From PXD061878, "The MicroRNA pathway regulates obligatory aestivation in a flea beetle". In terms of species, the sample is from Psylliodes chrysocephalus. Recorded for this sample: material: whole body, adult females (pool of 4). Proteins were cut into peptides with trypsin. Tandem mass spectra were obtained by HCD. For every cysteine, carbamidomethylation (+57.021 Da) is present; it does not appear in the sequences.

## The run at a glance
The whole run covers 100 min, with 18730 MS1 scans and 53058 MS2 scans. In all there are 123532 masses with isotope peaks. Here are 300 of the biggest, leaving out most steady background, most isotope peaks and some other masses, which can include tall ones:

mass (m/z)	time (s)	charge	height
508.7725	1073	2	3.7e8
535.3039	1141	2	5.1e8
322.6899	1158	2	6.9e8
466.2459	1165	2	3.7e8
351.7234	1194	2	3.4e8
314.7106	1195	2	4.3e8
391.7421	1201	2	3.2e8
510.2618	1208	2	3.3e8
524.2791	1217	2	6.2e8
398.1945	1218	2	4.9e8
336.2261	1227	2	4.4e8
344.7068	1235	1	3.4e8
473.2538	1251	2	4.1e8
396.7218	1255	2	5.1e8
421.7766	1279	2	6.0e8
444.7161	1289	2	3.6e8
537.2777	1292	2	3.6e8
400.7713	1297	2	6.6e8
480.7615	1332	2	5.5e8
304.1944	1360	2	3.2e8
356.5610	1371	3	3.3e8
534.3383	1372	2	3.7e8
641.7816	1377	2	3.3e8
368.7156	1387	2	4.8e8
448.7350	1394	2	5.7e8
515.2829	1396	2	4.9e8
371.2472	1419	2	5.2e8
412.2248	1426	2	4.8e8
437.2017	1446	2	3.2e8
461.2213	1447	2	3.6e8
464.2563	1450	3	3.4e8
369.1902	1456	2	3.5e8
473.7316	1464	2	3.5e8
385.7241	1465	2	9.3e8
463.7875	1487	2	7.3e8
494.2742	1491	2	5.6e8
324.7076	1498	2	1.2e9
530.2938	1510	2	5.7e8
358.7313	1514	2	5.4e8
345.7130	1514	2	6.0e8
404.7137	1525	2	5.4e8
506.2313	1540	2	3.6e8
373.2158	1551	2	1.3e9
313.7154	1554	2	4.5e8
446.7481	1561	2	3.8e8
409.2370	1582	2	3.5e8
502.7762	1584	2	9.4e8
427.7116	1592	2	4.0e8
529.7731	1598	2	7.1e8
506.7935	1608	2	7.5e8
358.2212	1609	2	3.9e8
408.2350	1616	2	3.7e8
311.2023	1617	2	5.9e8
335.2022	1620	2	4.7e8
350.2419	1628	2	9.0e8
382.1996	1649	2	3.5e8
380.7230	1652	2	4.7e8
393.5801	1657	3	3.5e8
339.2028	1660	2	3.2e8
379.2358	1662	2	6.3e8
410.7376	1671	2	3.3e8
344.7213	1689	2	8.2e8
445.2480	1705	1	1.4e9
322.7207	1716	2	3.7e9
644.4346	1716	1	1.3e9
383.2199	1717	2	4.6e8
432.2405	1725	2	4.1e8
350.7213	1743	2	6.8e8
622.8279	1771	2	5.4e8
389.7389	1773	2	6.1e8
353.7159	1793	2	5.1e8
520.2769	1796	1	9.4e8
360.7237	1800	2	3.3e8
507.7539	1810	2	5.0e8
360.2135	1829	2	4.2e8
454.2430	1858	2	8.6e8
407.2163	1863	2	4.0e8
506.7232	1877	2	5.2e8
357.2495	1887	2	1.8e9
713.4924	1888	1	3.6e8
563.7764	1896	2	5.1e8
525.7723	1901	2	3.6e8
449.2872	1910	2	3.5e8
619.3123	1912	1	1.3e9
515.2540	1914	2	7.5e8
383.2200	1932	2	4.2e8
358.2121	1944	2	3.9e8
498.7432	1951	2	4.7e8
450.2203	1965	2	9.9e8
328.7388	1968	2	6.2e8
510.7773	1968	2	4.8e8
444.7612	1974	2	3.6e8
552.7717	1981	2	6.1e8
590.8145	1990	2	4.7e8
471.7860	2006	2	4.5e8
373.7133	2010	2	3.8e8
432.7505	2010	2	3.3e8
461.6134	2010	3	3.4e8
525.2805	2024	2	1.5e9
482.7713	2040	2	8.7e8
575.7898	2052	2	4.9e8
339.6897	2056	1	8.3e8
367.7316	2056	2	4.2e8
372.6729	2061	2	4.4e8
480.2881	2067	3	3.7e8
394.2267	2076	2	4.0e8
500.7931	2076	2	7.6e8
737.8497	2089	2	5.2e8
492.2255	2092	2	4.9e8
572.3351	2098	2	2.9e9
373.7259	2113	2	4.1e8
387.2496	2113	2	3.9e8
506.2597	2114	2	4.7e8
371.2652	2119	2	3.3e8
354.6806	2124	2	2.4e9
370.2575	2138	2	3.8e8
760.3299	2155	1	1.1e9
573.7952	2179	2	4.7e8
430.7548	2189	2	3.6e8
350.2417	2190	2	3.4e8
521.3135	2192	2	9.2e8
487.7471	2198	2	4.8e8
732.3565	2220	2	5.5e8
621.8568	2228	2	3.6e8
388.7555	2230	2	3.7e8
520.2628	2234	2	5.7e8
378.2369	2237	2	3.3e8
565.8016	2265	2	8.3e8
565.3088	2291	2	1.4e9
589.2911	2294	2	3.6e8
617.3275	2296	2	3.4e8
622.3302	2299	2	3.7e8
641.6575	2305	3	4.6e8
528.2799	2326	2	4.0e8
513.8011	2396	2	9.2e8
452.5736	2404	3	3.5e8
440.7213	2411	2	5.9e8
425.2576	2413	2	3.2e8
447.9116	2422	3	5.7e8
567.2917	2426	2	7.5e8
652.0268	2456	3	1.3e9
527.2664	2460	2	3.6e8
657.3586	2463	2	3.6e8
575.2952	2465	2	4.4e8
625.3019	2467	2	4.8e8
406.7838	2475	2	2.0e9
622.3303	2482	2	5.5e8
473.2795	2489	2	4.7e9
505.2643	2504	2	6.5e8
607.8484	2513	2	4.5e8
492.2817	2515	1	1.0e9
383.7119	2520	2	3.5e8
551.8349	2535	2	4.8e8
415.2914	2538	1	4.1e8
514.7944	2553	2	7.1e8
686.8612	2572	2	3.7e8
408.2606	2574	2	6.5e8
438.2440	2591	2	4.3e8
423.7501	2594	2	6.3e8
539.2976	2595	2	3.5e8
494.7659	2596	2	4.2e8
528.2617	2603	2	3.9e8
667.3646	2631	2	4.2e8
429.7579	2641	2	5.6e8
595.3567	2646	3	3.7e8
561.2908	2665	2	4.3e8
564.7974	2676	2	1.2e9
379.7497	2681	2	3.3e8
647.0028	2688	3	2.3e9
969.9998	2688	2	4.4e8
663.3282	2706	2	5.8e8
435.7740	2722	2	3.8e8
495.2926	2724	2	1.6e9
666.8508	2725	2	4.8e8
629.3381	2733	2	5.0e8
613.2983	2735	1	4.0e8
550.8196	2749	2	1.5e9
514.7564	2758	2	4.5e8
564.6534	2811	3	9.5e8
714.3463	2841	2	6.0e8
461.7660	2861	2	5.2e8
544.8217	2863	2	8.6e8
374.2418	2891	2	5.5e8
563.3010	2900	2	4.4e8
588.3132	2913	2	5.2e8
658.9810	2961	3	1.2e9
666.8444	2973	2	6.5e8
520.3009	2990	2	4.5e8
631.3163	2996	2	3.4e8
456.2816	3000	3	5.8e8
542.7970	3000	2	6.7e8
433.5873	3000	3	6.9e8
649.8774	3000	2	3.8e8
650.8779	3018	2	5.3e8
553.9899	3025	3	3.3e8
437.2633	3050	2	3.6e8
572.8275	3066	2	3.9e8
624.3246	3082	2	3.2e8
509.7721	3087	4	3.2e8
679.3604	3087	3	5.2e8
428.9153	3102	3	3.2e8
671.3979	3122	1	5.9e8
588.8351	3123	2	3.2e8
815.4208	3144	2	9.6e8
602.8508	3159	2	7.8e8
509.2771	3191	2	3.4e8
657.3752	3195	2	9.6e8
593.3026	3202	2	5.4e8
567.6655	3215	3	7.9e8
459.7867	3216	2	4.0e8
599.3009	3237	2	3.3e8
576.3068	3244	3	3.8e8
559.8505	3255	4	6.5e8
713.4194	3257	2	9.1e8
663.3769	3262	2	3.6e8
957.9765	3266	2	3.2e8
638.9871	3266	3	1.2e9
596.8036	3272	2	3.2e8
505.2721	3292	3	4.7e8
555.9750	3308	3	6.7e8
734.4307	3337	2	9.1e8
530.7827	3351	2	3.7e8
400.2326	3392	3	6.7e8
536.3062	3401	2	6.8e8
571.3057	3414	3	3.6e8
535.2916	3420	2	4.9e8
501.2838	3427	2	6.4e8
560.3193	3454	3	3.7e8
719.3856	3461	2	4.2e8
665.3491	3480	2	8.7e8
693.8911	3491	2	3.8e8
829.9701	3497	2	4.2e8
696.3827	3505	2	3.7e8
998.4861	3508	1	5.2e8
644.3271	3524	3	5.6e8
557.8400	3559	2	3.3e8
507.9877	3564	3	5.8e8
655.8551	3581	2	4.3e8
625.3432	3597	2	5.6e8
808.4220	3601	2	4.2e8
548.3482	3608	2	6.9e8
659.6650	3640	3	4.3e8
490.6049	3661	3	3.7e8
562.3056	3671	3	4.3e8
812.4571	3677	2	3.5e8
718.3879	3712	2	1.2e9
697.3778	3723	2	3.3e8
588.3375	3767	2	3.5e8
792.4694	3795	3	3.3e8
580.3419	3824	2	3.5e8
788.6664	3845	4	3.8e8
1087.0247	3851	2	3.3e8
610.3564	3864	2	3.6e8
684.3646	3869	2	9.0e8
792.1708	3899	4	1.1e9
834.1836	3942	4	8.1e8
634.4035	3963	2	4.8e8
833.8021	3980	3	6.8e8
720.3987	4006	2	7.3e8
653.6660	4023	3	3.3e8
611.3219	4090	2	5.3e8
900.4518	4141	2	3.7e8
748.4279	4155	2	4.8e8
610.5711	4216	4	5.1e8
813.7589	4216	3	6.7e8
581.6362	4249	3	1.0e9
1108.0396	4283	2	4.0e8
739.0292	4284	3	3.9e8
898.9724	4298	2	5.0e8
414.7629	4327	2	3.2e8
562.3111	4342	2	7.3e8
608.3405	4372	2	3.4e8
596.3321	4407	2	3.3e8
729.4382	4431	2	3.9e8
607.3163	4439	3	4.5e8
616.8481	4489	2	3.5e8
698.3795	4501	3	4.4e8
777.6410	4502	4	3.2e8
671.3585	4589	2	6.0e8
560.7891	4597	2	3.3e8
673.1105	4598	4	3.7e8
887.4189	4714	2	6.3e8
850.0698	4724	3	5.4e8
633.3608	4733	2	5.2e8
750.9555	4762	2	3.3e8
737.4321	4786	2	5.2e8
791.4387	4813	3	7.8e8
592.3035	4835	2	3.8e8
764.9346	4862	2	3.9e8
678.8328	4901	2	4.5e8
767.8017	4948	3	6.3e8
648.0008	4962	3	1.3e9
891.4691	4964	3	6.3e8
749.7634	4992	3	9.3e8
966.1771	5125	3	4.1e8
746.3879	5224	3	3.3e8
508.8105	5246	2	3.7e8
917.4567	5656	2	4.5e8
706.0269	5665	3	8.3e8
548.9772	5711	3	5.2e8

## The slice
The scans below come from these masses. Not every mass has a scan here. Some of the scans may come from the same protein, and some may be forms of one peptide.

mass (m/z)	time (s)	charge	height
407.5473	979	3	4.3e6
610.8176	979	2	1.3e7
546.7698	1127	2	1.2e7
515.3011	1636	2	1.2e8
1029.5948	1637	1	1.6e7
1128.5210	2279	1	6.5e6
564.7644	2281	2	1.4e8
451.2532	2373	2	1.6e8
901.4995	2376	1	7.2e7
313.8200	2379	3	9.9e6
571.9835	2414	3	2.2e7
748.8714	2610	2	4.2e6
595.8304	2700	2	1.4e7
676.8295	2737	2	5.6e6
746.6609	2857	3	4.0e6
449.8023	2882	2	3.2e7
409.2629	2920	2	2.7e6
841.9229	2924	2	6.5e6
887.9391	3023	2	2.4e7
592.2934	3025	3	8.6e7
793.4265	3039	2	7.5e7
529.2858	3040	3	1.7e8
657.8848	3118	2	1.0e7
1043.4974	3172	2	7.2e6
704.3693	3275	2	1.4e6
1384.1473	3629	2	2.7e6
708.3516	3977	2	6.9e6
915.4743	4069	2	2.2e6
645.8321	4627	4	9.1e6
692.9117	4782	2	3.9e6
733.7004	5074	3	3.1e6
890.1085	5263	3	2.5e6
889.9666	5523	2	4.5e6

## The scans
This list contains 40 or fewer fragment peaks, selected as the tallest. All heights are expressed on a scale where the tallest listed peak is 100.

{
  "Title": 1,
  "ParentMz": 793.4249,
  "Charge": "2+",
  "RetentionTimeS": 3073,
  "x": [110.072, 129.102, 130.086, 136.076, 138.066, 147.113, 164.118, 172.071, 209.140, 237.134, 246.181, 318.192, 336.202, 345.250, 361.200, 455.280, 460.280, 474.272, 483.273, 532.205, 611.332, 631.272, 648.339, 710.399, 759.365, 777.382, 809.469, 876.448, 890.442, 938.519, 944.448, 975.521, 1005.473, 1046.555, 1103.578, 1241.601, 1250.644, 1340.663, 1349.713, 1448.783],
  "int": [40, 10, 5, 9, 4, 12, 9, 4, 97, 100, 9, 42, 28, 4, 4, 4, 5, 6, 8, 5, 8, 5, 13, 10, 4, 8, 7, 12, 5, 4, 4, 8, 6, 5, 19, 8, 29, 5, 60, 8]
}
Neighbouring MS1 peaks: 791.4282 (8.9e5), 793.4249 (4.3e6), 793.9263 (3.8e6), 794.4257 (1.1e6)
Peak identities:
237.134  b2
209.140  a2
1349.713  y13
318.192  b3-H2O
110.072  Imm-H
1250.644  y12
336.202  b3
1103.578  y11
648.339  y6
876.448  y8
147.113  y1
710.399  b7
129.102  y1-H2O
246.181  y2
483.273  b4
611.332  b6
777.382  y7
1241.601  b12
975.521  y9
1448.783  y14
809.469  b8
1046.555  y10
460.280  y4
130.086  y1-NH3
1340.663  b13
938.519  b9
345.250  y3
455.280  a4
759.365  y7-H2O
Rank 1: HVVFGAVVEGMDVVK, probability 99%
Source protein: Peptidyl-prolyl cis-trans isomerase (PSYICH_LOCUS8913, A0A9P0D042)

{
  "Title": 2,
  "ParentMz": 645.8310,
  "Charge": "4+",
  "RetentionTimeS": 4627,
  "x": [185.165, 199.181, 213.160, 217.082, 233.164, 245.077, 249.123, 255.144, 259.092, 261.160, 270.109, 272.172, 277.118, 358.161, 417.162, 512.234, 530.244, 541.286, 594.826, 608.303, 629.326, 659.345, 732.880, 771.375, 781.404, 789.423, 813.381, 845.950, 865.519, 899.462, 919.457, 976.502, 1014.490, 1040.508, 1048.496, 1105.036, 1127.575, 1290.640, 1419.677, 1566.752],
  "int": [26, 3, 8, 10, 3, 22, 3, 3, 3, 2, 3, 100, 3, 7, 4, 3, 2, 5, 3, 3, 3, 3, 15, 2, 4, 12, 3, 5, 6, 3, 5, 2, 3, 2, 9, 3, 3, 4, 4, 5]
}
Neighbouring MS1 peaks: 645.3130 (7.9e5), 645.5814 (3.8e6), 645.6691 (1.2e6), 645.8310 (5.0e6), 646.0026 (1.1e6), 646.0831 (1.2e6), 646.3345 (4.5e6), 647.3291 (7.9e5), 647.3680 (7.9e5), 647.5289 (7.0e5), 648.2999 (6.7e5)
Peak identities:
272.172  y2
185.165  a2
213.160  b2
358.161  int(ELD)
919.457  b15 2+
417.162  int(GTEE)
781.404  y12 2+
259.092  int(EE)
233.164  int(LF-CO)
277.118  int(FE)
255.144  y2-NH3
1105.036  y17 2+
629.326  b6
249.123  int(FE-CO)
1040.508  b17 2+
261.160  int(LF)
Rank 1: VLGTEELFEYLDKYHIELDPR picked at isotope +1, probability 90%
Source protein: Casein kinase II subunit alpha (PSYICH_LOCUS4673, A0A9P0CRI4)

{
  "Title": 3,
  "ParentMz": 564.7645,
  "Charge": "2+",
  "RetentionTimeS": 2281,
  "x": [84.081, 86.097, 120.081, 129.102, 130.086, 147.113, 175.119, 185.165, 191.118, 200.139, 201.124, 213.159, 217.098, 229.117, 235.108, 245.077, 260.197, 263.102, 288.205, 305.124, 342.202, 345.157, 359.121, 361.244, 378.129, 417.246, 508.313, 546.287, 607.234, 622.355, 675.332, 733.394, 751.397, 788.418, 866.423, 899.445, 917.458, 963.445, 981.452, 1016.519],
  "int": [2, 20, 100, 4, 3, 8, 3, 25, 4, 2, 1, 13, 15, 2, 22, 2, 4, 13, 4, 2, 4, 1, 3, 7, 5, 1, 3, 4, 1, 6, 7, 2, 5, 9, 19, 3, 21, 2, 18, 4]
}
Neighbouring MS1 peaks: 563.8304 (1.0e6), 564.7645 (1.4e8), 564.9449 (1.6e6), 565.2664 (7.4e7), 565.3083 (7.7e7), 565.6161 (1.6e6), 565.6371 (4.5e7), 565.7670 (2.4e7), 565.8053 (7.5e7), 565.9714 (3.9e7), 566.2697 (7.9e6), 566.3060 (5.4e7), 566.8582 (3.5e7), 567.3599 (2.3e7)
Peak identities:
120.081  Imm-F
235.108  a2
86.097  Imm-L/I
866.423  y7
981.452  y8
263.102  b2
147.113  y1
361.244  y3
622.355  y5
378.129  b3
751.397  y6
260.197  y2
129.102  y1-H2O
130.086  y1-NH3
508.313  y4
359.121  int(DEN)
963.445  y8-H2O
245.077  int(DE)
733.394  y6-H2O
84.081  Imm-K-NH3
Rank 1: FDDENFTLK, probability 98%
Source protein: Peptidyl-prolyl cis-trans isomerase (PSYICH_LOCUS8913, A0A9P0D042)
Another precursor seems to contribute: IVELEEELR (2+, m/z 565.31): y1 175.119, b2 213.159, y2 288.205, b3 342.202, y3 417.246, y4 546.287, y5 675.332, y6 788.418, y7 917.458, y8 1016.519

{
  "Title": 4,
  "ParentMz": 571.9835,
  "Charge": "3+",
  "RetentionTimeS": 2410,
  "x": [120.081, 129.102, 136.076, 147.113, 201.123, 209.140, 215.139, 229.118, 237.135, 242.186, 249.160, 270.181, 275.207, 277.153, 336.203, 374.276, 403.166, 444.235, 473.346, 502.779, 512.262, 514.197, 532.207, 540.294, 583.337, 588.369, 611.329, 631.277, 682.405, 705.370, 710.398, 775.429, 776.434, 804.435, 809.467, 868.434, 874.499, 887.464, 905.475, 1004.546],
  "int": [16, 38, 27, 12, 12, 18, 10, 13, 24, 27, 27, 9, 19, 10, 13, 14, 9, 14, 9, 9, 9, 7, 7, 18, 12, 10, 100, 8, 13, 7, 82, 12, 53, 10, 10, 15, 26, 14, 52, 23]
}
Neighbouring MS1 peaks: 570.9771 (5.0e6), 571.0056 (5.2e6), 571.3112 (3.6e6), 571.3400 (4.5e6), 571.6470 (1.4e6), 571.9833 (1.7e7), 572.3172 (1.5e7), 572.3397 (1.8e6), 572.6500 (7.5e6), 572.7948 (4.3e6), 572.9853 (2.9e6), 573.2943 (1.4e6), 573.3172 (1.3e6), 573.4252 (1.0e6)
Compared with scan 1, the neutral mass is about 128.09 Da heavier. The peaks in common include that scan's b2, b3, b6, b7, b8 and y1. Moved by the same mass: scan 1's y2 to 374.276 (y3 here), y3 to 473.346 (y4 here), y4 to 588.369 (y5 here), y6 to 776.434 (y7 here), y7 to 905.475 (y8 here).
Peak identities:
611.329  b6
710.398  b7
776.434  y7
905.475  y8
129.102  y1-H2O
237.135  b2
1004.546  y9
275.207  y2
209.140  a2
540.294  b5
120.081  Imm-F
887.464  y8-H2O
374.276  y3
444.235  y8-H2O 2+
336.203  b3
229.118  int(VE)
682.405  a7
583.337  a6
147.113  y1
201.123  int(VE-CO)
809.467  b8
588.369  y5
403.166  int(GMDV)
473.346  y4
502.779  y9 2+
270.181  int(AVV)
Rank 1: HVVFGAVVEGMDVVKK, probability 99%
Source protein: Peptidyl-prolyl cis-trans isomerase (PSYICH_LOCUS8913, A0A9P0D042)

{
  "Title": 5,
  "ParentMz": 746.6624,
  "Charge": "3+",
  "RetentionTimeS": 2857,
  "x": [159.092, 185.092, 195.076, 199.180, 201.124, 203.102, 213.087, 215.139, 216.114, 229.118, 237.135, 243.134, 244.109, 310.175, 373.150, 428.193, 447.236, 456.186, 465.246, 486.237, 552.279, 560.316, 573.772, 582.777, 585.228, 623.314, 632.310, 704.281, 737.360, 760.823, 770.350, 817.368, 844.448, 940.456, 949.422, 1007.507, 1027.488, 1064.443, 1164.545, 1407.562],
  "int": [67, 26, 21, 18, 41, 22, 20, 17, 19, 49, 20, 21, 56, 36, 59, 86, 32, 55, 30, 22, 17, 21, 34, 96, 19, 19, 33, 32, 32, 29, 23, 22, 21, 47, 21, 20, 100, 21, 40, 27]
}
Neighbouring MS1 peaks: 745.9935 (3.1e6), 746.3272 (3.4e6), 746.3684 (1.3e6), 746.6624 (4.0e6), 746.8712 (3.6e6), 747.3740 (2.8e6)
Peak identities:
159.092  Imm-W
373.150  int(GWE)
456.186  b4-H2O
310.175  y2
704.281  y11 2+
447.236  y3
760.823  y12 2+
1407.562  y11
817.368  y13 2+
203.102  a2
949.422  y7
560.316  y4
1064.443  y8
213.087  b2-H2O
585.228  b5-H2O
Rank 1: ETGWELIDNNDCNDLHYK picked at isotope +2, probability 90%
Source protein: Proteasome subunit beta (PSYICH_LOCUS10432, A0A9P0GI51)

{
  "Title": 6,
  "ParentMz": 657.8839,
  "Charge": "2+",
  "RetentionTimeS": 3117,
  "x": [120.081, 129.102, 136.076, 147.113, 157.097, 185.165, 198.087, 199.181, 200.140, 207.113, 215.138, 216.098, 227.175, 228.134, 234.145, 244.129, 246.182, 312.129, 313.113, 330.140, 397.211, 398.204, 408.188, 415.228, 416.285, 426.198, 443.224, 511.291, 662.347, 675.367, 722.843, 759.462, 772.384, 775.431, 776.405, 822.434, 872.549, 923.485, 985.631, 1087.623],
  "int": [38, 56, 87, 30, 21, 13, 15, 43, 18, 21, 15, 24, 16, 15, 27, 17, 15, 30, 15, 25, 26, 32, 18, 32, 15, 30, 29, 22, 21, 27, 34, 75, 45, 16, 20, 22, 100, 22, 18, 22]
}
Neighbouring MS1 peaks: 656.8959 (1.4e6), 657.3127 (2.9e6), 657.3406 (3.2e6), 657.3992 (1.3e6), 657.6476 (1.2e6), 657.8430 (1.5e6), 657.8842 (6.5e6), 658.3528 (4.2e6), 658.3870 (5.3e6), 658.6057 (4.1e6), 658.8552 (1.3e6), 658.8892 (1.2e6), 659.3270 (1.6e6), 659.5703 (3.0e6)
Peak identities:
872.549  y8
759.462  y7
129.102  y1-H2O
415.228  a5
426.198  b5-NH3
312.129  b4-H2O
147.113  y1
443.224  b5
330.140  b4
216.098  b3
985.631  y9
313.113  b4-NH3
198.087  b3-H2O
246.182  y2
416.285  y4
Rank 1: GGTNIITLEAVVK, probability 99%
Source protein: Casein kinase II subunit alpha (PSYICH_LOCUS4673, A0A9P0CRI4)

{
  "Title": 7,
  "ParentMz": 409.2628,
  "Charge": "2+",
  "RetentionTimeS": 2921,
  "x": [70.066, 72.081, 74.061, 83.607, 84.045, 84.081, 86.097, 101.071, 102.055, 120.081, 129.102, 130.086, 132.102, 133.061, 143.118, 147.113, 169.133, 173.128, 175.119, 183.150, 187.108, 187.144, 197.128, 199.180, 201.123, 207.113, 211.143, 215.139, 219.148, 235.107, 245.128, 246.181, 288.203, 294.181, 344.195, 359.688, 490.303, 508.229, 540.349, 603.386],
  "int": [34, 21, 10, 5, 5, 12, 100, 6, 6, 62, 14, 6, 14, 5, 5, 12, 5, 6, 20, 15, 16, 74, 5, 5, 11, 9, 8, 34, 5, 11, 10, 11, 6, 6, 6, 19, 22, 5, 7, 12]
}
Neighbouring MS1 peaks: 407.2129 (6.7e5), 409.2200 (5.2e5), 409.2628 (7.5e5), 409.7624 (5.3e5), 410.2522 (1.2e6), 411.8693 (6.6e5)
Peak identities: none made
Rank 1: unknown

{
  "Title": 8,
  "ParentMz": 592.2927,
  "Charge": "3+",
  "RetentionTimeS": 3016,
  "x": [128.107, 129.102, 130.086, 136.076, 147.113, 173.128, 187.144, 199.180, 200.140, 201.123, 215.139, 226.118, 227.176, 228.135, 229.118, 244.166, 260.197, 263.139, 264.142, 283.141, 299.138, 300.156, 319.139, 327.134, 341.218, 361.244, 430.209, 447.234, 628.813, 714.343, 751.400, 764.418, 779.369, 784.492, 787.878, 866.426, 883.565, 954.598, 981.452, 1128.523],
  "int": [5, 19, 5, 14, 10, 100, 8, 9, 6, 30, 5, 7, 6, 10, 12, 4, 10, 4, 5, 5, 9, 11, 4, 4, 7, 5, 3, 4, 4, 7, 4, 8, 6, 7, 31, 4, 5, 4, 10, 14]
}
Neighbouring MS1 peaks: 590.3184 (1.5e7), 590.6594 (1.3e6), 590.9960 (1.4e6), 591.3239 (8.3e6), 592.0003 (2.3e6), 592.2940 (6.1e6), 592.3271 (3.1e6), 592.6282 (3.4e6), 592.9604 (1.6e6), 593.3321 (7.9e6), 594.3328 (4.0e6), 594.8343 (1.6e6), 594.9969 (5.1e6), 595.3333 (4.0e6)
Compared with scan 3, the neutral mass is about 646.34 Da heavier. The peaks in common include scan 3's y1, y2, y3, y6, y7 and y8.
Peak identities:
173.128  a2
787.878  y13 2+
201.123  b2
129.102  y1-H2O
1128.523  y9
981.452  y8
147.113  y1
260.197  y2
187.144  int(TL-CO)
714.343  y12 2+
779.369  y13-NH3 2+
215.139  int(TL)
361.244  y3
130.086  y1-NH3
319.139  int(FGN)
866.426  y7
628.813  y10 2+
751.400  y6
447.234  int(FGNK)
Rank 1: SIFGNKFDDENFTLK, probability 99%
Source protein: Peptidyl-prolyl cis-trans isomerase (PSYICH_LOCUS8913, A0A9P0D042)

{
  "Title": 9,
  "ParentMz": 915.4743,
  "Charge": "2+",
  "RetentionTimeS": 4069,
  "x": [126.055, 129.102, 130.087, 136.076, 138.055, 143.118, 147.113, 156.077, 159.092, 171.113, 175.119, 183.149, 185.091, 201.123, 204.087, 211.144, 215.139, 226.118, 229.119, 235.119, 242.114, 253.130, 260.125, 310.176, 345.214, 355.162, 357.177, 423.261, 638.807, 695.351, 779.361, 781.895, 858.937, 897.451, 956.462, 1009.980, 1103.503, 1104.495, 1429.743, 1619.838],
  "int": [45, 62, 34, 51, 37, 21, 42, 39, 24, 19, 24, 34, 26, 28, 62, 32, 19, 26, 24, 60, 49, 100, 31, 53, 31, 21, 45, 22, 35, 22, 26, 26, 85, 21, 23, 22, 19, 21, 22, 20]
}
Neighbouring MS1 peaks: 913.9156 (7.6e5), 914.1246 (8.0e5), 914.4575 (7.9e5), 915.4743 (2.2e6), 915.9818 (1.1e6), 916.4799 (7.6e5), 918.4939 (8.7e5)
Peak identities:
858.937  y16 2+
129.102  y1-H2O
310.176  y2
136.076  Imm-Y
147.113  y1
183.149  a2
130.087  y1-NH3
211.144  b2
781.895  y14 2+
423.261  y3
Rank 1: LPGPDGDEEIAVTIIYK, probability 90%
Source protein: Argonaute 3 (PSYICH_LOCUS14977, A0A9P0DC16)

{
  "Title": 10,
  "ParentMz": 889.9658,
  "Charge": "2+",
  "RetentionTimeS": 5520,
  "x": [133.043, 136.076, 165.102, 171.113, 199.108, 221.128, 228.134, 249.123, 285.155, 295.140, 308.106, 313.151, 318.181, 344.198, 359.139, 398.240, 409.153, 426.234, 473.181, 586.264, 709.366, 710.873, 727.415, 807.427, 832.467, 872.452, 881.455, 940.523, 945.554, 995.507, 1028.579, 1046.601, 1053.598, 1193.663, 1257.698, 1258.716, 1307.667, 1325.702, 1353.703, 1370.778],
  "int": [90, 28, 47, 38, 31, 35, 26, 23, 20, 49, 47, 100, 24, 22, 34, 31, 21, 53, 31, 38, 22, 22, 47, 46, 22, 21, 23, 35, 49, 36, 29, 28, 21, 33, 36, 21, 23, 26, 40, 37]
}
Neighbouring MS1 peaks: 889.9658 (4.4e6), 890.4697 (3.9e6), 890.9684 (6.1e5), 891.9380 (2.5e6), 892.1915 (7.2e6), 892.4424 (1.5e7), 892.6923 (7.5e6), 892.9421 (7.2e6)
Peak identities: none made
Rank 1: no reliable match

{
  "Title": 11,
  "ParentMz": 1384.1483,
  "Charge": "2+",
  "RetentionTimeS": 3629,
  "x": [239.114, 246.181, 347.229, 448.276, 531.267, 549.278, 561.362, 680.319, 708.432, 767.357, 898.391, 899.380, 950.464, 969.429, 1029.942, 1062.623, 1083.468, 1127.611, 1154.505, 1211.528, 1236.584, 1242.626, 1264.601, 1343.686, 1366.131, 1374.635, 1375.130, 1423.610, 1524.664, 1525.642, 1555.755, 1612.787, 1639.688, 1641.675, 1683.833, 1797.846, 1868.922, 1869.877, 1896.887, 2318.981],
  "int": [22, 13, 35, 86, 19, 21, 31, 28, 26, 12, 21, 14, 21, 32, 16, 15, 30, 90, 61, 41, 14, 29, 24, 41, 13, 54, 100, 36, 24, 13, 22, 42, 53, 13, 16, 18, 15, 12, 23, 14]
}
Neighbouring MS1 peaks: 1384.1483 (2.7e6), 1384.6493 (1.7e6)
Peak identities:
1375.130  prec-NH3 2+
1127.611  y10
448.276  y4
1154.505  b12
1374.635  prec-H2O 2+
1639.688  b17
1612.787  y15
1343.686  y12
1211.528  b13
1423.610  b15
347.229  y3
969.429  b10
561.362  y5
1083.468  b11
1242.626  y11
680.319  b7
708.432  y6
1264.601  y25 2+
1524.664  b16
1555.755  y14
239.114  b2
549.278  b6
898.391  b9
531.267  b6-H2O
1683.833  y16
1029.942  b21 2+
1868.922  y18
246.181  y2
767.357  b8
Rank 1: HTGPGVMSMANAGPDTN(deam)GSQFFITTVK picked at isotope +1, probability 90%
Source protein: Peptidyl-prolyl cis-trans isomerase (PSYICH_LOCUS8913, A0A9P0D042)

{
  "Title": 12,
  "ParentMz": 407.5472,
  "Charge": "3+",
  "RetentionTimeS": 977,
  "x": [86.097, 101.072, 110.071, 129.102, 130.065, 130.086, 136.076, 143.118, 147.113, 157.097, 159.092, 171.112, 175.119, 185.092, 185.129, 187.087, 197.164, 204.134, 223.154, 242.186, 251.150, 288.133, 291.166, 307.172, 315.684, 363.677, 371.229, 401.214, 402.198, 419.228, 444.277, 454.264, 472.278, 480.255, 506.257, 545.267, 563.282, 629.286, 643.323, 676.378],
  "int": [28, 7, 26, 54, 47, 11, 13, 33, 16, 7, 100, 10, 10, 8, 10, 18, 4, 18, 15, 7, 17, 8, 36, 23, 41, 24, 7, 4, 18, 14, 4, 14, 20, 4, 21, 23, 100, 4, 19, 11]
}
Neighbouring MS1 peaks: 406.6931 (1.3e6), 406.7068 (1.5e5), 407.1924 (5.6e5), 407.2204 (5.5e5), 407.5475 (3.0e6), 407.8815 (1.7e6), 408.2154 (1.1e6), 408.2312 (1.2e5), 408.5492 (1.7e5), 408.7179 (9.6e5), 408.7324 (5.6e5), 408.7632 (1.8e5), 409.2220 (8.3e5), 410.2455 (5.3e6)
Peak identities:
563.282  y6
159.092  Imm-W
129.102  y1-H2O
291.166  y3
86.097  Imm-L/I
545.267  y6-H2O
506.257  y5
472.278  b4
402.198  y4-NH3
204.134  y2
147.113  y1
419.228  y4
454.264  b4-H2O
130.086  y1-NH3
288.133  int(TW)
371.229  b3
101.072  Imm-Q
242.186  b2
401.214  y4-H2O
Rank 1: KIETWGSQSGK, probability 99%
Source protein: Peptidyl-prolyl cis-trans isomerase (PSYICH_LOCUS8913, A0A9P0D042)

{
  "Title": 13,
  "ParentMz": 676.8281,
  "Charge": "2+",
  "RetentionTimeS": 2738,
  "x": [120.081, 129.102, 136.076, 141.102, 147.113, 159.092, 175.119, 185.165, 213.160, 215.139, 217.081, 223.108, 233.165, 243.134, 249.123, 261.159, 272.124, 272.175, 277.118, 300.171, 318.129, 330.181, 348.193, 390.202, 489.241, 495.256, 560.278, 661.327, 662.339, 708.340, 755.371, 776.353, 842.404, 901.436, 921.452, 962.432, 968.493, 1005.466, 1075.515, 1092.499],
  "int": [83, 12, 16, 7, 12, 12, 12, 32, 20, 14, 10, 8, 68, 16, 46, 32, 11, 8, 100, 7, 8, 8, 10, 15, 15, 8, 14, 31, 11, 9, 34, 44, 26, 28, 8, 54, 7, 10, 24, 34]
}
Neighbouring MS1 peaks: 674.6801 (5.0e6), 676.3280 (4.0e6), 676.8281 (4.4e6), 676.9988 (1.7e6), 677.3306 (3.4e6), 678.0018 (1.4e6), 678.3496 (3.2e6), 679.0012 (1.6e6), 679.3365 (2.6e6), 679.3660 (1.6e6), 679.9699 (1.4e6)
Peak identities:
120.081  Imm-F
233.165  a2
1092.499  y9
755.371  y6
261.159  b2
842.404  y7
136.076  Imm-Y
147.113  y1
129.102  y1-H2O
348.193  b3
1005.466  y8
495.256  y4
330.181  b3-H2O
Rank 1: LFSYSPYSNFK, probability 99%
Source protein: Cytidine deaminase (PSYICH_LOCUS6757, A0A9P0CP86)
Another precursor seems to contribute: FEIWDTAGQER (2+, m/z 676.32): y1 175.119, b2 277.118, b3 390.202, y4 489.241, y5 560.278, y6 661.327, y7 776.353, y8 962.432, y9 1075.515

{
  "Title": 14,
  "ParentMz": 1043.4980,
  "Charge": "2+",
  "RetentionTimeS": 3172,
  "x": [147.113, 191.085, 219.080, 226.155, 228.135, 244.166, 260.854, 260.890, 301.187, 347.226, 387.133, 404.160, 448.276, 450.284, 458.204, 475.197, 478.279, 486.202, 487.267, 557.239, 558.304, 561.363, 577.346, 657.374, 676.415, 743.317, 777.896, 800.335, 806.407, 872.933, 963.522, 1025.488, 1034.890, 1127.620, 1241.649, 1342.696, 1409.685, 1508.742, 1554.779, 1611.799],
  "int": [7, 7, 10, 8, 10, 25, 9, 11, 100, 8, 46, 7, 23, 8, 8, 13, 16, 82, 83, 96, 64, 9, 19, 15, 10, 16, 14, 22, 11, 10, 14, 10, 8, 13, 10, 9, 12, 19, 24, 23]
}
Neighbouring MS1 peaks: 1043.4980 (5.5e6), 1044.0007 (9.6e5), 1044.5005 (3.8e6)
Peak identities:
387.133  b4-NH3
1554.779  y14
448.276  y4
1611.799  y15
777.896  y14 2+
475.197  b5
1127.620  y10
806.407  y15 2+
219.080  b2
1241.649  y11
1342.696  y12
561.363  y5
347.226  y3
191.085  a2
147.113  y1
404.160  b4
Rank 1: SMANAGPDTNGSQFFITTVK, probability 99%
Source protein: Peptidyl-prolyl cis-trans isomerase (PSYICH_LOCUS8913, A0A9P0D042)

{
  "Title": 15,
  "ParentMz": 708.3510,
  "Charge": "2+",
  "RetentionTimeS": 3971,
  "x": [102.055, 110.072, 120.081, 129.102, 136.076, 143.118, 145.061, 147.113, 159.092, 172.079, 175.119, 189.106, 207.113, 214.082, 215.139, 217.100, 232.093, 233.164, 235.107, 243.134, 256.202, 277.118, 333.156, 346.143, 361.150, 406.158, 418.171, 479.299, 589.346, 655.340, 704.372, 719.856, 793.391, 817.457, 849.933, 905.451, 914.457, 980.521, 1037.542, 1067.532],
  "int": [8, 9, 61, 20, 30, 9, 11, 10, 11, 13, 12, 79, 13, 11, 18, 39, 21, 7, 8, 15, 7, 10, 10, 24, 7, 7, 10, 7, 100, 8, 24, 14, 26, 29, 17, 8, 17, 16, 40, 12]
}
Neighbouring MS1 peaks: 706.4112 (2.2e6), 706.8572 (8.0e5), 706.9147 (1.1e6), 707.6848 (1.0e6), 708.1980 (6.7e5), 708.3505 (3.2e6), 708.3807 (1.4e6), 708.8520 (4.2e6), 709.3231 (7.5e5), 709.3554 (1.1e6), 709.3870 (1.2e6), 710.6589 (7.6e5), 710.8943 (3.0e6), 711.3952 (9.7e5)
Peak identities:
589.346  y5
120.081  Imm-F
1037.542  y9
136.076  Imm-Y
817.457  y7
704.372  y6
232.093  b3
980.521  y8
207.113  int(SF-CO)
175.119  y1
214.082  b3-H2O
145.061  b2
418.171  b5-H2O
235.107  int(SF)
361.150  b4-H2O
Rank 1: SGSFGYIDPFGIR, probability 99%
Source protein: Cuticle protein (PSYICH_LOCUS5410, A0A9P0CRG1)

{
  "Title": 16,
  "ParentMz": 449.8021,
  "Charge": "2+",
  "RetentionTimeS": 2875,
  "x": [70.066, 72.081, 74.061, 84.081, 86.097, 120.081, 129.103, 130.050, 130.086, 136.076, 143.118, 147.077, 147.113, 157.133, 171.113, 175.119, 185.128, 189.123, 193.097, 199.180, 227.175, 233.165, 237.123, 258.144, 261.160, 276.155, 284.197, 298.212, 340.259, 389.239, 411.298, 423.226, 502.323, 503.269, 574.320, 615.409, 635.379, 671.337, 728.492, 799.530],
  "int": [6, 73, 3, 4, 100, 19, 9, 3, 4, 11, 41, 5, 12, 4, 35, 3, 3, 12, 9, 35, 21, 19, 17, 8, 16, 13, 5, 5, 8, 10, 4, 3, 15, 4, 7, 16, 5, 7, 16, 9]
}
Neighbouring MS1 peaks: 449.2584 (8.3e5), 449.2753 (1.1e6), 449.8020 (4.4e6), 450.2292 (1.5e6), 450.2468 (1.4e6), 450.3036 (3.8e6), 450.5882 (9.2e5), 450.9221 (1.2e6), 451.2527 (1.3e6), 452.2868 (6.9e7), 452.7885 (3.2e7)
Peak identities:
86.097  Imm-L/I
72.081  Imm-V
143.118  a2
199.180  int(IL-CO)
171.113  b2
227.175  int(IL)
728.492  y6
615.409  y5
502.323  y4
276.155  y2
147.113  y1
389.239  y3
799.530  y7
129.103  y1-H2O
258.144  y2-H2O
340.259  int(ILL)
284.197  b3
298.212  int(AIL)
157.133  int(AI-CO)
130.086  y1-NH3
84.081  Imm-K-NH3
411.298  int(AILL)
185.128  int(AI)
Rank 1: VAILLLEK, probability 99%
Source protein: Trehalose 6-phosphate phosphatase (PSYICH_LOCUS522, A0A9P0G3K2)

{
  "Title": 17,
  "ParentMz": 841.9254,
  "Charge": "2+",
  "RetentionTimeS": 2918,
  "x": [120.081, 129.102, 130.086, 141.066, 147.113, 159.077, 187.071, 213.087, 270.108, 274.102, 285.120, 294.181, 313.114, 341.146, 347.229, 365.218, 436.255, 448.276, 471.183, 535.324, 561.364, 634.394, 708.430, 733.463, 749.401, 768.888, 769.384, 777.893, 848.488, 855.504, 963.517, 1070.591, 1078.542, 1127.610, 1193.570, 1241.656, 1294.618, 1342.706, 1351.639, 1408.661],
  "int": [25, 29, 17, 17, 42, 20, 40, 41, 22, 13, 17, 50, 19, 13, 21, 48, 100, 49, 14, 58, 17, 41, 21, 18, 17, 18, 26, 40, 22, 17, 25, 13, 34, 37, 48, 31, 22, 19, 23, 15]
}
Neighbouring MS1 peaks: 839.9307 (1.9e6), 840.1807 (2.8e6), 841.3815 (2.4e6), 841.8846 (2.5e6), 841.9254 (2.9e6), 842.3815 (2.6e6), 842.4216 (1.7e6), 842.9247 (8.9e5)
Against scan 14, the neutral mass is about 403.15 Da lighter. Recurring here: scan 14's y1, y3, y4, y5, y10, y11, y12 and y14 2+.
Peak identities:
448.276  y4
147.113  y1
777.893  y14 2+
1127.610  y10
1241.656  y11
129.102  y1-H2O
769.384  y14-NH3 2+
120.081  Imm-F
270.108  int(GPD)
347.229  y3
708.430  y6
1342.706  y12
768.888  y14-H2O 2+
561.364  y5
130.086  y1-NH3
855.504  y7
341.146  b4
1070.591  y9
Rank 1: AGPDTNGSQFFITTVK, probability 99%
Source protein: Peptidyl-prolyl cis-trans isomerase (PSYICH_LOCUS8913, A0A9P0D042)

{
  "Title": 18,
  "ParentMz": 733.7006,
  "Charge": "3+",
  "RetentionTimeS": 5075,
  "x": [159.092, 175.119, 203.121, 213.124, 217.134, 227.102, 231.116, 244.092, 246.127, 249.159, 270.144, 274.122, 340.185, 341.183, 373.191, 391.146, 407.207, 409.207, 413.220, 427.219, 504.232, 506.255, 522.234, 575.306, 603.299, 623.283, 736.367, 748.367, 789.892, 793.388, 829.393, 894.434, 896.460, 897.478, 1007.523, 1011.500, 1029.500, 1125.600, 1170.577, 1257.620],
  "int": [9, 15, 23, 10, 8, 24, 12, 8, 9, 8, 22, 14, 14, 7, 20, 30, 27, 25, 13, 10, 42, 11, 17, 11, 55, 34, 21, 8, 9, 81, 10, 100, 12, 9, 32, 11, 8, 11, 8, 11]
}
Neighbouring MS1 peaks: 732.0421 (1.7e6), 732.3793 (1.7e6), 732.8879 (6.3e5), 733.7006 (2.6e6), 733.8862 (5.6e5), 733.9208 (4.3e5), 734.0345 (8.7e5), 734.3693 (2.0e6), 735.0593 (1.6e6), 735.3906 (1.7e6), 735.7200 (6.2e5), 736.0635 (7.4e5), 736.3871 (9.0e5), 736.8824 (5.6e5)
Peak identities:
894.434  y8
793.388  y7
603.299  b5
504.232  b4
623.283  y5
1007.523  y9
391.146  b3
407.207  y3
227.102  int(PE)
203.121  a2
736.367  y6
373.191  int(VCL)
522.234  y4
175.119  y1
340.185  int(PEI)
274.122  int(CL)
896.460  y16-NH3 2+
231.116  b2
575.306  a5
1011.500  b9-H2O
1257.620  y11
829.393  b7
427.219  int(PEIS)
246.127  int(CL-CO)
789.892  y14-H2O 2+
1170.577  y10
1029.500  b9
Rank 1: MVCLVPEISYLTGLTDTMR, probability 99%
Source protein: Argonaute 3 (PSYICH_LOCUS14977, A0A9P0DC16)

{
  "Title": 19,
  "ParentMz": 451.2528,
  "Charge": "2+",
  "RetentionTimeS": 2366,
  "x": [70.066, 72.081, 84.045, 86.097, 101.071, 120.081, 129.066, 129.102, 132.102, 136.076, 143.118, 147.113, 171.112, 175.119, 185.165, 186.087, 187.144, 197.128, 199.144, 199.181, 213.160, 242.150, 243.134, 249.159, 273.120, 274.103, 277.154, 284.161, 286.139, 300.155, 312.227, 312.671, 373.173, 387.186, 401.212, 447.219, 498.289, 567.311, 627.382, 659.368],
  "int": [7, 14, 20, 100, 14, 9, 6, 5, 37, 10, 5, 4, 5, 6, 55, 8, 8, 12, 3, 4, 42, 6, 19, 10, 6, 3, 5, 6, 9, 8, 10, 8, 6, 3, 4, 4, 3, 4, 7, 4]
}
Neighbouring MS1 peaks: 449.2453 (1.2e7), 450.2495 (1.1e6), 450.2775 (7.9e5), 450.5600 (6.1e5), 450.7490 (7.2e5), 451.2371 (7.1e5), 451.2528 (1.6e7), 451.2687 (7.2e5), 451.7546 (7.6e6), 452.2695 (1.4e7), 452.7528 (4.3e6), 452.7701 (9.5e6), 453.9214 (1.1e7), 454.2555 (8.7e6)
Peak identities:
86.097  Imm-L/I
185.165  a2
213.160  b2
132.102  y1
84.045  Imm-Q-NH3
243.134  y2-NH3
101.071  Imm-Q
72.081  Imm-V
312.227  b3
286.139  int(VAD)
186.087  int(GQ)
300.155  y3-NH3
242.150  y2-H2O
273.120  int(SGQ)
373.173  int(VADS)
143.118  int(VA-CO)
171.112  int(VA)
567.311  b6-H2O
498.289  b5
274.103  int(ADS)
387.186  y4-NH3
199.144  int(VV)
Rank 1: IVVADSGQL, probability 98%
Source protein: Peptidyl-prolyl cis-trans isomerase (PSYICH_LOCUS8913, A0A9P0D042)

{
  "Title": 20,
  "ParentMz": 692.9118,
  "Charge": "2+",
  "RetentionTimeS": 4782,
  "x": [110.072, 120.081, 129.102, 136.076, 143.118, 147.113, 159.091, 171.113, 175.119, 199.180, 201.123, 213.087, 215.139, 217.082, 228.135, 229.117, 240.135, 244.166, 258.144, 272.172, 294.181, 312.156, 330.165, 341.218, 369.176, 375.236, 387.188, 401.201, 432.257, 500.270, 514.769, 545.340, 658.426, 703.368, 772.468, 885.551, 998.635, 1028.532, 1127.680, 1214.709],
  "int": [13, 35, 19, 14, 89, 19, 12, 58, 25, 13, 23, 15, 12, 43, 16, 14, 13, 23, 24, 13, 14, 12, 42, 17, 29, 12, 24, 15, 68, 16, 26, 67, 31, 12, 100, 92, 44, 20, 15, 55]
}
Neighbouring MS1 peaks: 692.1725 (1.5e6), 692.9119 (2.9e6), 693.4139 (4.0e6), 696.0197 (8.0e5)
Peak identities:
772.468  y7
885.551  y8
143.118  a2
432.257  y4
545.340  y5
171.113  b2
1214.709  y11
998.635  y9
217.082  int(SE)
330.165  int(SEL)
658.426  y6
369.176  b4-H2O
175.119  y1
387.188  b4
258.144  b3
201.123  int(SL)
341.218  int(LLN)
500.270  b5
228.135  int(LN)
1127.680  y10
240.135  b3-H2O
375.236  y3
312.156  int(SEL-H2O)
Rank 1: AVSELLNILGSLR, probability 99%
Source protein: Shootin-1 (PSYICH_LOCUS801, A0A9P0G615)

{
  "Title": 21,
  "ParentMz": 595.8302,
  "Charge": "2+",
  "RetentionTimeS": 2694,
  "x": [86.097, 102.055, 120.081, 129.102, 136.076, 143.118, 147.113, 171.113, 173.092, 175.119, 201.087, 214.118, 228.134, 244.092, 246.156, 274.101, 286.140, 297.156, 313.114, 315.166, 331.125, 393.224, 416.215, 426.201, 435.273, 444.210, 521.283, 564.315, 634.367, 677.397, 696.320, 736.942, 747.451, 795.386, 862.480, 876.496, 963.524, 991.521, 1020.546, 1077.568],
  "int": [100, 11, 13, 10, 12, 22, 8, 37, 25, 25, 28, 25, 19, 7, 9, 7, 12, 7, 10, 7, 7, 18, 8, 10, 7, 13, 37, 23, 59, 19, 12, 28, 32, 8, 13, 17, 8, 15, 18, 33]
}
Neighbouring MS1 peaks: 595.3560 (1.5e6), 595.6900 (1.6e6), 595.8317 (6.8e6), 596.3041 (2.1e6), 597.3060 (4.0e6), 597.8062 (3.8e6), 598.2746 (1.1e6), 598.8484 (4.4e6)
Peak identities:
86.097  Imm-L/I
634.367  y5
521.283  y4
171.113  b2
1077.568  y10
747.451  y6
175.119  y1
143.118  a2
228.134  b3
393.224  y3
1020.546  y9
876.496  y7
120.081  Imm-F
444.210  b5
102.055  Imm-E
426.201  b5-H2O
246.156  y2
416.215  a5
963.524  y8
315.166  b4
274.101  int(GSE)
297.156  b4-H2O
331.125  int(GGSE)
Rank 1: LGGSEIIQFAR, probability 99%
Source protein: Dolichol-phosphate mannosyltransferase subunit 1 (PSYICH_LOCUS10998, A0A9P0D6C0)

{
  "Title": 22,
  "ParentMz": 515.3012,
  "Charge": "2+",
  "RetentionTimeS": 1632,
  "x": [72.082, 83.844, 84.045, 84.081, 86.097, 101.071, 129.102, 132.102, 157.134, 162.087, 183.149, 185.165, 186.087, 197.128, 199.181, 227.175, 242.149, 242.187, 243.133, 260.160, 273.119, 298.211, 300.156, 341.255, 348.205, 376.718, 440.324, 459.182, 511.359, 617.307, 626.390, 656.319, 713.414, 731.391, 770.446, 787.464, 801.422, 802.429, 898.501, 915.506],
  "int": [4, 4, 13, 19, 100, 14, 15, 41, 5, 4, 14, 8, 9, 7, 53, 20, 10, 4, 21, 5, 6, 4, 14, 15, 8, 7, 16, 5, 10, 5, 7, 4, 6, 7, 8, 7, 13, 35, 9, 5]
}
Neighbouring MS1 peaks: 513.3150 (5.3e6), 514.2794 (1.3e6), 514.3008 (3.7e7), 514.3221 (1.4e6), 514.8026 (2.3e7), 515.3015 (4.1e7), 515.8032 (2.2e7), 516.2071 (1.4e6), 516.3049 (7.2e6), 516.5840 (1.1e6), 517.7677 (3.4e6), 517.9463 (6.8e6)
Relative to scan 19, this peptide measures about 128.10 Da heavier. Shared peaks include that scan's y1. Moved by the same mass: scan 19's b2 to 341.255 (b3 here), b3 to 440.324 (b4 here), b5 to 626.390 (b6 here).
Peak identities:
86.097  Imm-L/I
132.102  y1
243.133  y2-NH3
84.081  Imm-K-NH3
440.324  b4
341.255  b3
101.071  Imm-Q
300.156  y3-NH3
84.045  Imm-Q-NH3
242.149  y2-H2O
511.359  b5
898.501  b9
186.087  int(GQ)
770.446  b8
348.205  b7-H2O 2+
626.390  b6
376.718  b8-H2O 2+
273.119  int(SGQ)
713.414  b7
260.160  y2
72.082  Imm-V
242.187  b2
Rank 1: KIVVADSGQL, probability 99%
Source protein: Peptidyl-prolyl cis-trans isomerase (PSYICH_LOCUS8913, A0A9P0D042)

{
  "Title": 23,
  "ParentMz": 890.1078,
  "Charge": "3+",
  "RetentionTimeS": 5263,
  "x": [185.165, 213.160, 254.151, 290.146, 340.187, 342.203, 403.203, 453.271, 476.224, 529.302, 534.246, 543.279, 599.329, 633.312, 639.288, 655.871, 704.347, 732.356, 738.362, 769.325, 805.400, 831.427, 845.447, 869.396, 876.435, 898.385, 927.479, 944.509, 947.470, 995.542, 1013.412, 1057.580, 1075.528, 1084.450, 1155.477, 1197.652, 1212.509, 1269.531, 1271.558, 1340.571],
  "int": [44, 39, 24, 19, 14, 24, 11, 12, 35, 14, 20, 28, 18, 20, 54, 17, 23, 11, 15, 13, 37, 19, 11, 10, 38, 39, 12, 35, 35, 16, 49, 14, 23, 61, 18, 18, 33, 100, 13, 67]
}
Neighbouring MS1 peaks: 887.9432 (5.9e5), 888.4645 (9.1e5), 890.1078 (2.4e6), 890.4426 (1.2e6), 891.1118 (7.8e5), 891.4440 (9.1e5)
Peak identities:
1269.531  y11
1340.571  y12
1084.450  y8
639.288  y4
1013.412  y7
185.165  a2
213.160  b2
898.385  y6
476.224  y3
944.509  b8
1212.509  y10
342.203  b3
831.427  b7
290.146  y2
1197.652  b11-H2O
1155.477  y9
738.362  y5
1057.580  b9
927.479  b8-NH3
Rank 1: IVEINDFLLGTLAGGAADCVYWDR, probability 99%
Source protein: Proteasome subunit beta (PSYICH_LOCUS10432, A0A9P0GI51)

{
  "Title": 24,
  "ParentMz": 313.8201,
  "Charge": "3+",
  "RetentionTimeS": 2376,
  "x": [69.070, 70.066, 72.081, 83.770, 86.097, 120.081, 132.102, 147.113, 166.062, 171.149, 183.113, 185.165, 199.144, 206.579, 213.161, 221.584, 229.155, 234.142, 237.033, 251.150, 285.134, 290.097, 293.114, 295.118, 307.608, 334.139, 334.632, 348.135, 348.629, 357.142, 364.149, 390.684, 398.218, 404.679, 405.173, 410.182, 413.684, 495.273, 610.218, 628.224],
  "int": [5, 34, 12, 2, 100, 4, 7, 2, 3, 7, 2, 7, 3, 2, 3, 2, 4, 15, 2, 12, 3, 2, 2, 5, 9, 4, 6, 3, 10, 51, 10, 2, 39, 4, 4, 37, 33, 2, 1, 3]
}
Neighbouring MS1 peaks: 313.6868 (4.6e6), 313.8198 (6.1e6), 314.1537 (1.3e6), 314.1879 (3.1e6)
Peak identities:
86.097  Imm-L/I
72.081  Imm-V
132.102  y1
185.165  a2
213.161  b2
628.224  y6
610.218  y6-H2O
Rank 1: IVVADSGQL with a calcium ion in place of two protons (+37.947 Da) (unlocalised), probability 30%
Source protein: Peptidyl-prolyl cis-trans isomerase (PSYICH_LOCUS8913, A0A9P0D042), if the peptide is right

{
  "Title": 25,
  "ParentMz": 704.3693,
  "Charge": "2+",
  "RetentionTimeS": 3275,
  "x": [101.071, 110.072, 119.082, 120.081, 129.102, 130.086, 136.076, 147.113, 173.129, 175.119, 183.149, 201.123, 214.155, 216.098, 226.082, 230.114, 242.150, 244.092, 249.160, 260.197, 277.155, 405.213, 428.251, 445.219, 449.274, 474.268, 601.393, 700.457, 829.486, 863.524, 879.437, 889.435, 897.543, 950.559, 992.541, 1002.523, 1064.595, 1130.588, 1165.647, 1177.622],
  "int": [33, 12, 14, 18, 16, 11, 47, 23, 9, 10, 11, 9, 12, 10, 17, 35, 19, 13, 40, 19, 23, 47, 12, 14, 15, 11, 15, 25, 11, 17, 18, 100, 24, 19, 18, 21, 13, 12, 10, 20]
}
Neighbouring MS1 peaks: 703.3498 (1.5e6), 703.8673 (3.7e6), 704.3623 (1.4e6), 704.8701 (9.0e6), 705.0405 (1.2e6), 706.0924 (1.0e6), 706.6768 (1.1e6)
Peak identities:
136.076  Imm-Y
230.114  b2
101.071  Imm-Q
1177.622  y10
992.541  y8
474.268  y4
175.119  y1
Rank 1: TQNAYELLGELR picked at isotope +1, probability 80%
Source protein: Argonaute 3 (PSYICH_LOCUS14977, A0A9P0DC16), if the peptide is right

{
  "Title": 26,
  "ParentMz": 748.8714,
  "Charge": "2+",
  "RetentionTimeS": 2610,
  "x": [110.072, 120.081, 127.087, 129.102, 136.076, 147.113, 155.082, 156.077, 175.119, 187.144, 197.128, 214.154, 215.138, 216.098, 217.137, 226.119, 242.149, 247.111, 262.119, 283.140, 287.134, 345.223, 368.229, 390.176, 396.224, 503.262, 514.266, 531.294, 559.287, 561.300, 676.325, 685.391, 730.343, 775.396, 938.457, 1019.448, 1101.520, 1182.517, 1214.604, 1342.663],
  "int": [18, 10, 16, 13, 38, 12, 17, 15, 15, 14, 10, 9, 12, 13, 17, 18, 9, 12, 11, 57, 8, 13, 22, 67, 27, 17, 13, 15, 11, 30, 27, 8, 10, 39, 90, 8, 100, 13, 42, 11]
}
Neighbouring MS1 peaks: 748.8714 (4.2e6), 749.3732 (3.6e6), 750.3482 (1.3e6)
Peak identities:
1101.520  y9
938.457  y8
283.140  b3
1214.604  y10
775.396  y7
136.076  Imm-Y
561.300  y5
676.325  y6
396.224  b4
368.229  a4
226.119  int(PQ)
155.082  b2
127.087  a2
175.119  y1
531.294  a5
345.223  y3
559.287  b5
1342.663  y11
242.149  int(QL)
214.154  int(QL-CO)
Rank 1: GPQLYYVDSEGLR, probability 99%
Source protein: Proteasome subunit beta (PSYICH_LOCUS10432, A0A9P0GI51)

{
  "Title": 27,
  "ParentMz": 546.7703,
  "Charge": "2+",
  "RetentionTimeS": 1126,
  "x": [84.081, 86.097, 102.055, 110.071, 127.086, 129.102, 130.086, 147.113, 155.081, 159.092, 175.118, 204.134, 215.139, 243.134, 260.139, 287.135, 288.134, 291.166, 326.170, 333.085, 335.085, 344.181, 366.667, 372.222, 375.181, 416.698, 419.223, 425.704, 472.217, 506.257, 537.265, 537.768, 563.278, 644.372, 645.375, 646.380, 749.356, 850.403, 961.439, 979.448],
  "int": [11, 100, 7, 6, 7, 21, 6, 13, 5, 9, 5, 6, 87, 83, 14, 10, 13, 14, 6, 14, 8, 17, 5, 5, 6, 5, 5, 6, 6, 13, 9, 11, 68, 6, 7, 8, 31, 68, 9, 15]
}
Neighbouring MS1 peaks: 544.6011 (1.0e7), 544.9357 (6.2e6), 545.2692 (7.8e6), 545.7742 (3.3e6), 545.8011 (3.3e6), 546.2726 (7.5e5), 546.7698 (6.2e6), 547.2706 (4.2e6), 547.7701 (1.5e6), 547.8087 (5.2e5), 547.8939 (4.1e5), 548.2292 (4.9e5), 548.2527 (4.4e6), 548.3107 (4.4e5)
Relative to scan 12, the neutral mass is about 128.09 Da lighter. The peaks in common include that scan's y1, y2, y3, y4, y5 and y6. Shifted by that mass: scan 12's b3 to 243.134 (b2 here), b4 to 344.181 (b3 here).
Peak identities:
86.097  Imm-L/I
215.139  a2
243.134  b2
563.278  y6
850.403  y8
749.356  y7
129.102  y1-H2O
344.181  b3
979.448  y9
291.166  y3
260.139  int(TW-CO)
147.113  y1
288.134  int(TW)
506.257  y5
537.768  prec-H2O 2+
84.081  Imm-K-NH3
961.439  y9-H2O
159.092  Imm-W
102.055  Imm-E
204.134  y2
375.181  y7 2+
425.704  y8 2+
130.086  y1-NH3
326.170  b3-H2O
416.698  y8-H2O 2+
419.223  y4
366.667  y7-NH3 2+
Rank 1: IETWGSQSGK, probability 99%
Source protein: Peptidyl-prolyl cis-trans isomerase (PSYICH_LOCUS8913, A0A9P0D042)

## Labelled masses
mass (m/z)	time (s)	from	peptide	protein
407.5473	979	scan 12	KIETWGSQSGK	Peptidyl-prolyl cis-trans isomerase (A0A9P0D042)
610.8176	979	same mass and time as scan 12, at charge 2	KIETWGSQSGK	Peptidyl-prolyl cis-trans isomerase (A0A9P0D042)
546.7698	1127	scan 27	IETWGSQSGK	Peptidyl-prolyl cis-trans isomerase (A0A9P0D042)
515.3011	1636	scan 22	KIVVADSGQL	Peptidyl-prolyl cis-trans isomerase (A0A9P0D042)
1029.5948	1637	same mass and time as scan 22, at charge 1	KIVVADSGQL	Peptidyl-prolyl cis-trans isomerase (A0A9P0D042)
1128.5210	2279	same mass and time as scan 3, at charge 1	FDDENFTLK	Peptidyl-prolyl cis-trans isomerase (A0A9P0D042)
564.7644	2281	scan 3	FDDENFTLK	Peptidyl-prolyl cis-trans isomerase (A0A9P0D042)
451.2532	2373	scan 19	IVVADSGQL	Peptidyl-prolyl cis-trans isomerase (A0A9P0D042)
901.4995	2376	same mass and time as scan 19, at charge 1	IVVADSGQL	Peptidyl-prolyl cis-trans isomerase (A0A9P0D042)
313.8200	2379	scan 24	IVVADSGQL, carrying a calcium ion in place of two protons (+37.947 Da) at an undetermined site (only a guess)	Peptidyl-prolyl cis-trans isomerase (A0A9P0D042), if the peptide is right
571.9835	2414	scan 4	HVVFGAVVEGMDVVKK	Peptidyl-prolyl cis-trans isomerase (A0A9P0D042)
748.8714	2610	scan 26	GPQLYYVDSEGLR	Proteasome subunit beta (A0A9P0GI51)
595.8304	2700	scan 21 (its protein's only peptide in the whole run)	LGGSEIIQFAR	Dolichol-phosphate mannosyltransferase subunit 1 (A0A9P0D6C0) (rests on one peptide)
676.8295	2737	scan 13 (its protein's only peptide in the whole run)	LFSYSPYSNFK	Cytidine deaminase (A0A9P0CP86) (rests on one peptide)
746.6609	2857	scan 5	ETGWELIDNNDCNDLHYK picked at isotope +2	Proteasome subunit beta (A0A9P0GI51)
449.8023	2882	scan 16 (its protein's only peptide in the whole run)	VAILLLEK	Trehalose 6-phosphate phosphatase (A0A9P0G3K2) (rests on one peptide)
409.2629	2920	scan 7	unknown	-
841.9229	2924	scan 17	AGPDTNGSQFFITTVK	Peptidyl-prolyl cis-trans isomerase (A0A9P0D042)
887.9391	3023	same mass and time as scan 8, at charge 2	SIFGNKFDDENFTLK	Peptidyl-prolyl cis-trans isomerase (A0A9P0D042)
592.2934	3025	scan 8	SIFGNKFDDENFTLK	Peptidyl-prolyl cis-trans isomerase (A0A9P0D042)
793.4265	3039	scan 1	HVVFGAVVEGMDVVK	Peptidyl-prolyl cis-trans isomerase (A0A9P0D042)
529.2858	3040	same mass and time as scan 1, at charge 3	HVVFGAVVEGMDVVK	Peptidyl-prolyl cis-trans isomerase (A0A9P0D042)
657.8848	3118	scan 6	GGTNIITLEAVVK	Casein kinase II subunit alpha (A0A9P0CRI4)
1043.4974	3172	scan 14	SMANAGPDTNGSQFFITTVK	Peptidyl-prolyl cis-trans isomerase (A0A9P0D042)
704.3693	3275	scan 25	TQNAYELLGELR picked at isotope +1 (uncertain)	Argonaute 3 (A0A9P0DC16), if the peptide is right
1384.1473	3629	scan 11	HTGPGVMSMANAGPDTN(deam)GSQFFITTVK picked at isotope +1	Peptidyl-prolyl cis-trans isomerase (A0A9P0D042)
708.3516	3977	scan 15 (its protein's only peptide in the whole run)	SGSFGYIDPFGIR	Cuticle protein (A0A9P0CRG1) (rests on one peptide)
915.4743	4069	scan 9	LPGPDGDEEIAVTIIYK	Argonaute 3 (A0A9P0DC16)
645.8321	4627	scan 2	VLGTEELFEYLDKYHIELDPR picked at isotope +1	Casein kinase II subunit alpha (A0A9P0CRI4)
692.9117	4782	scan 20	AVSELLNILGSLR	Shootin-1 (A0A9P0G615)
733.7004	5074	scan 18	MVCLVPEISYLTGLTDTMR	Argonaute 3 (A0A9P0DC16)
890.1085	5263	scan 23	IVEINDFLLGTLAGGAADCVYWDR	Proteasome subunit beta (A0A9P0GI51)
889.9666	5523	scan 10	unknown	-

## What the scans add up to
- Scans 1, 3, 4, 8, 11, 12, 14, 17, 19, 22 and 27: 11 peptides of Peptidyl-prolyl cis-trans isomerase (PSYICH_LOCUS8913, A0A9P0D042). These scans cover residues 118-159, 167-192 and 196-205 of its 205 residues. Scan 24 may belong here too.
- Scans 2 and 6: 2 peptides of Casein kinase II subunit alpha (PSYICH_LOCUS4673, A0A9P0CRI4). These scans cover residues 125-137 and 283-303 of its 385 residues.
- Scans 5, 23 and 26: 3 peptides of Proteasome subunit beta (PSYICH_LOCUS10432, A0A9P0GI51). These scans cover residues 104-127, 178-190 and 251-268 of its 279 residues.
- Scans 9 and 18: 2 peptides of Argonaute 3 (PSYICH_LOCUS14977, A0A9P0DC16). These scans cover residues 186-202 and 385-403 of its 864 residues. Scan 25 may belong here too.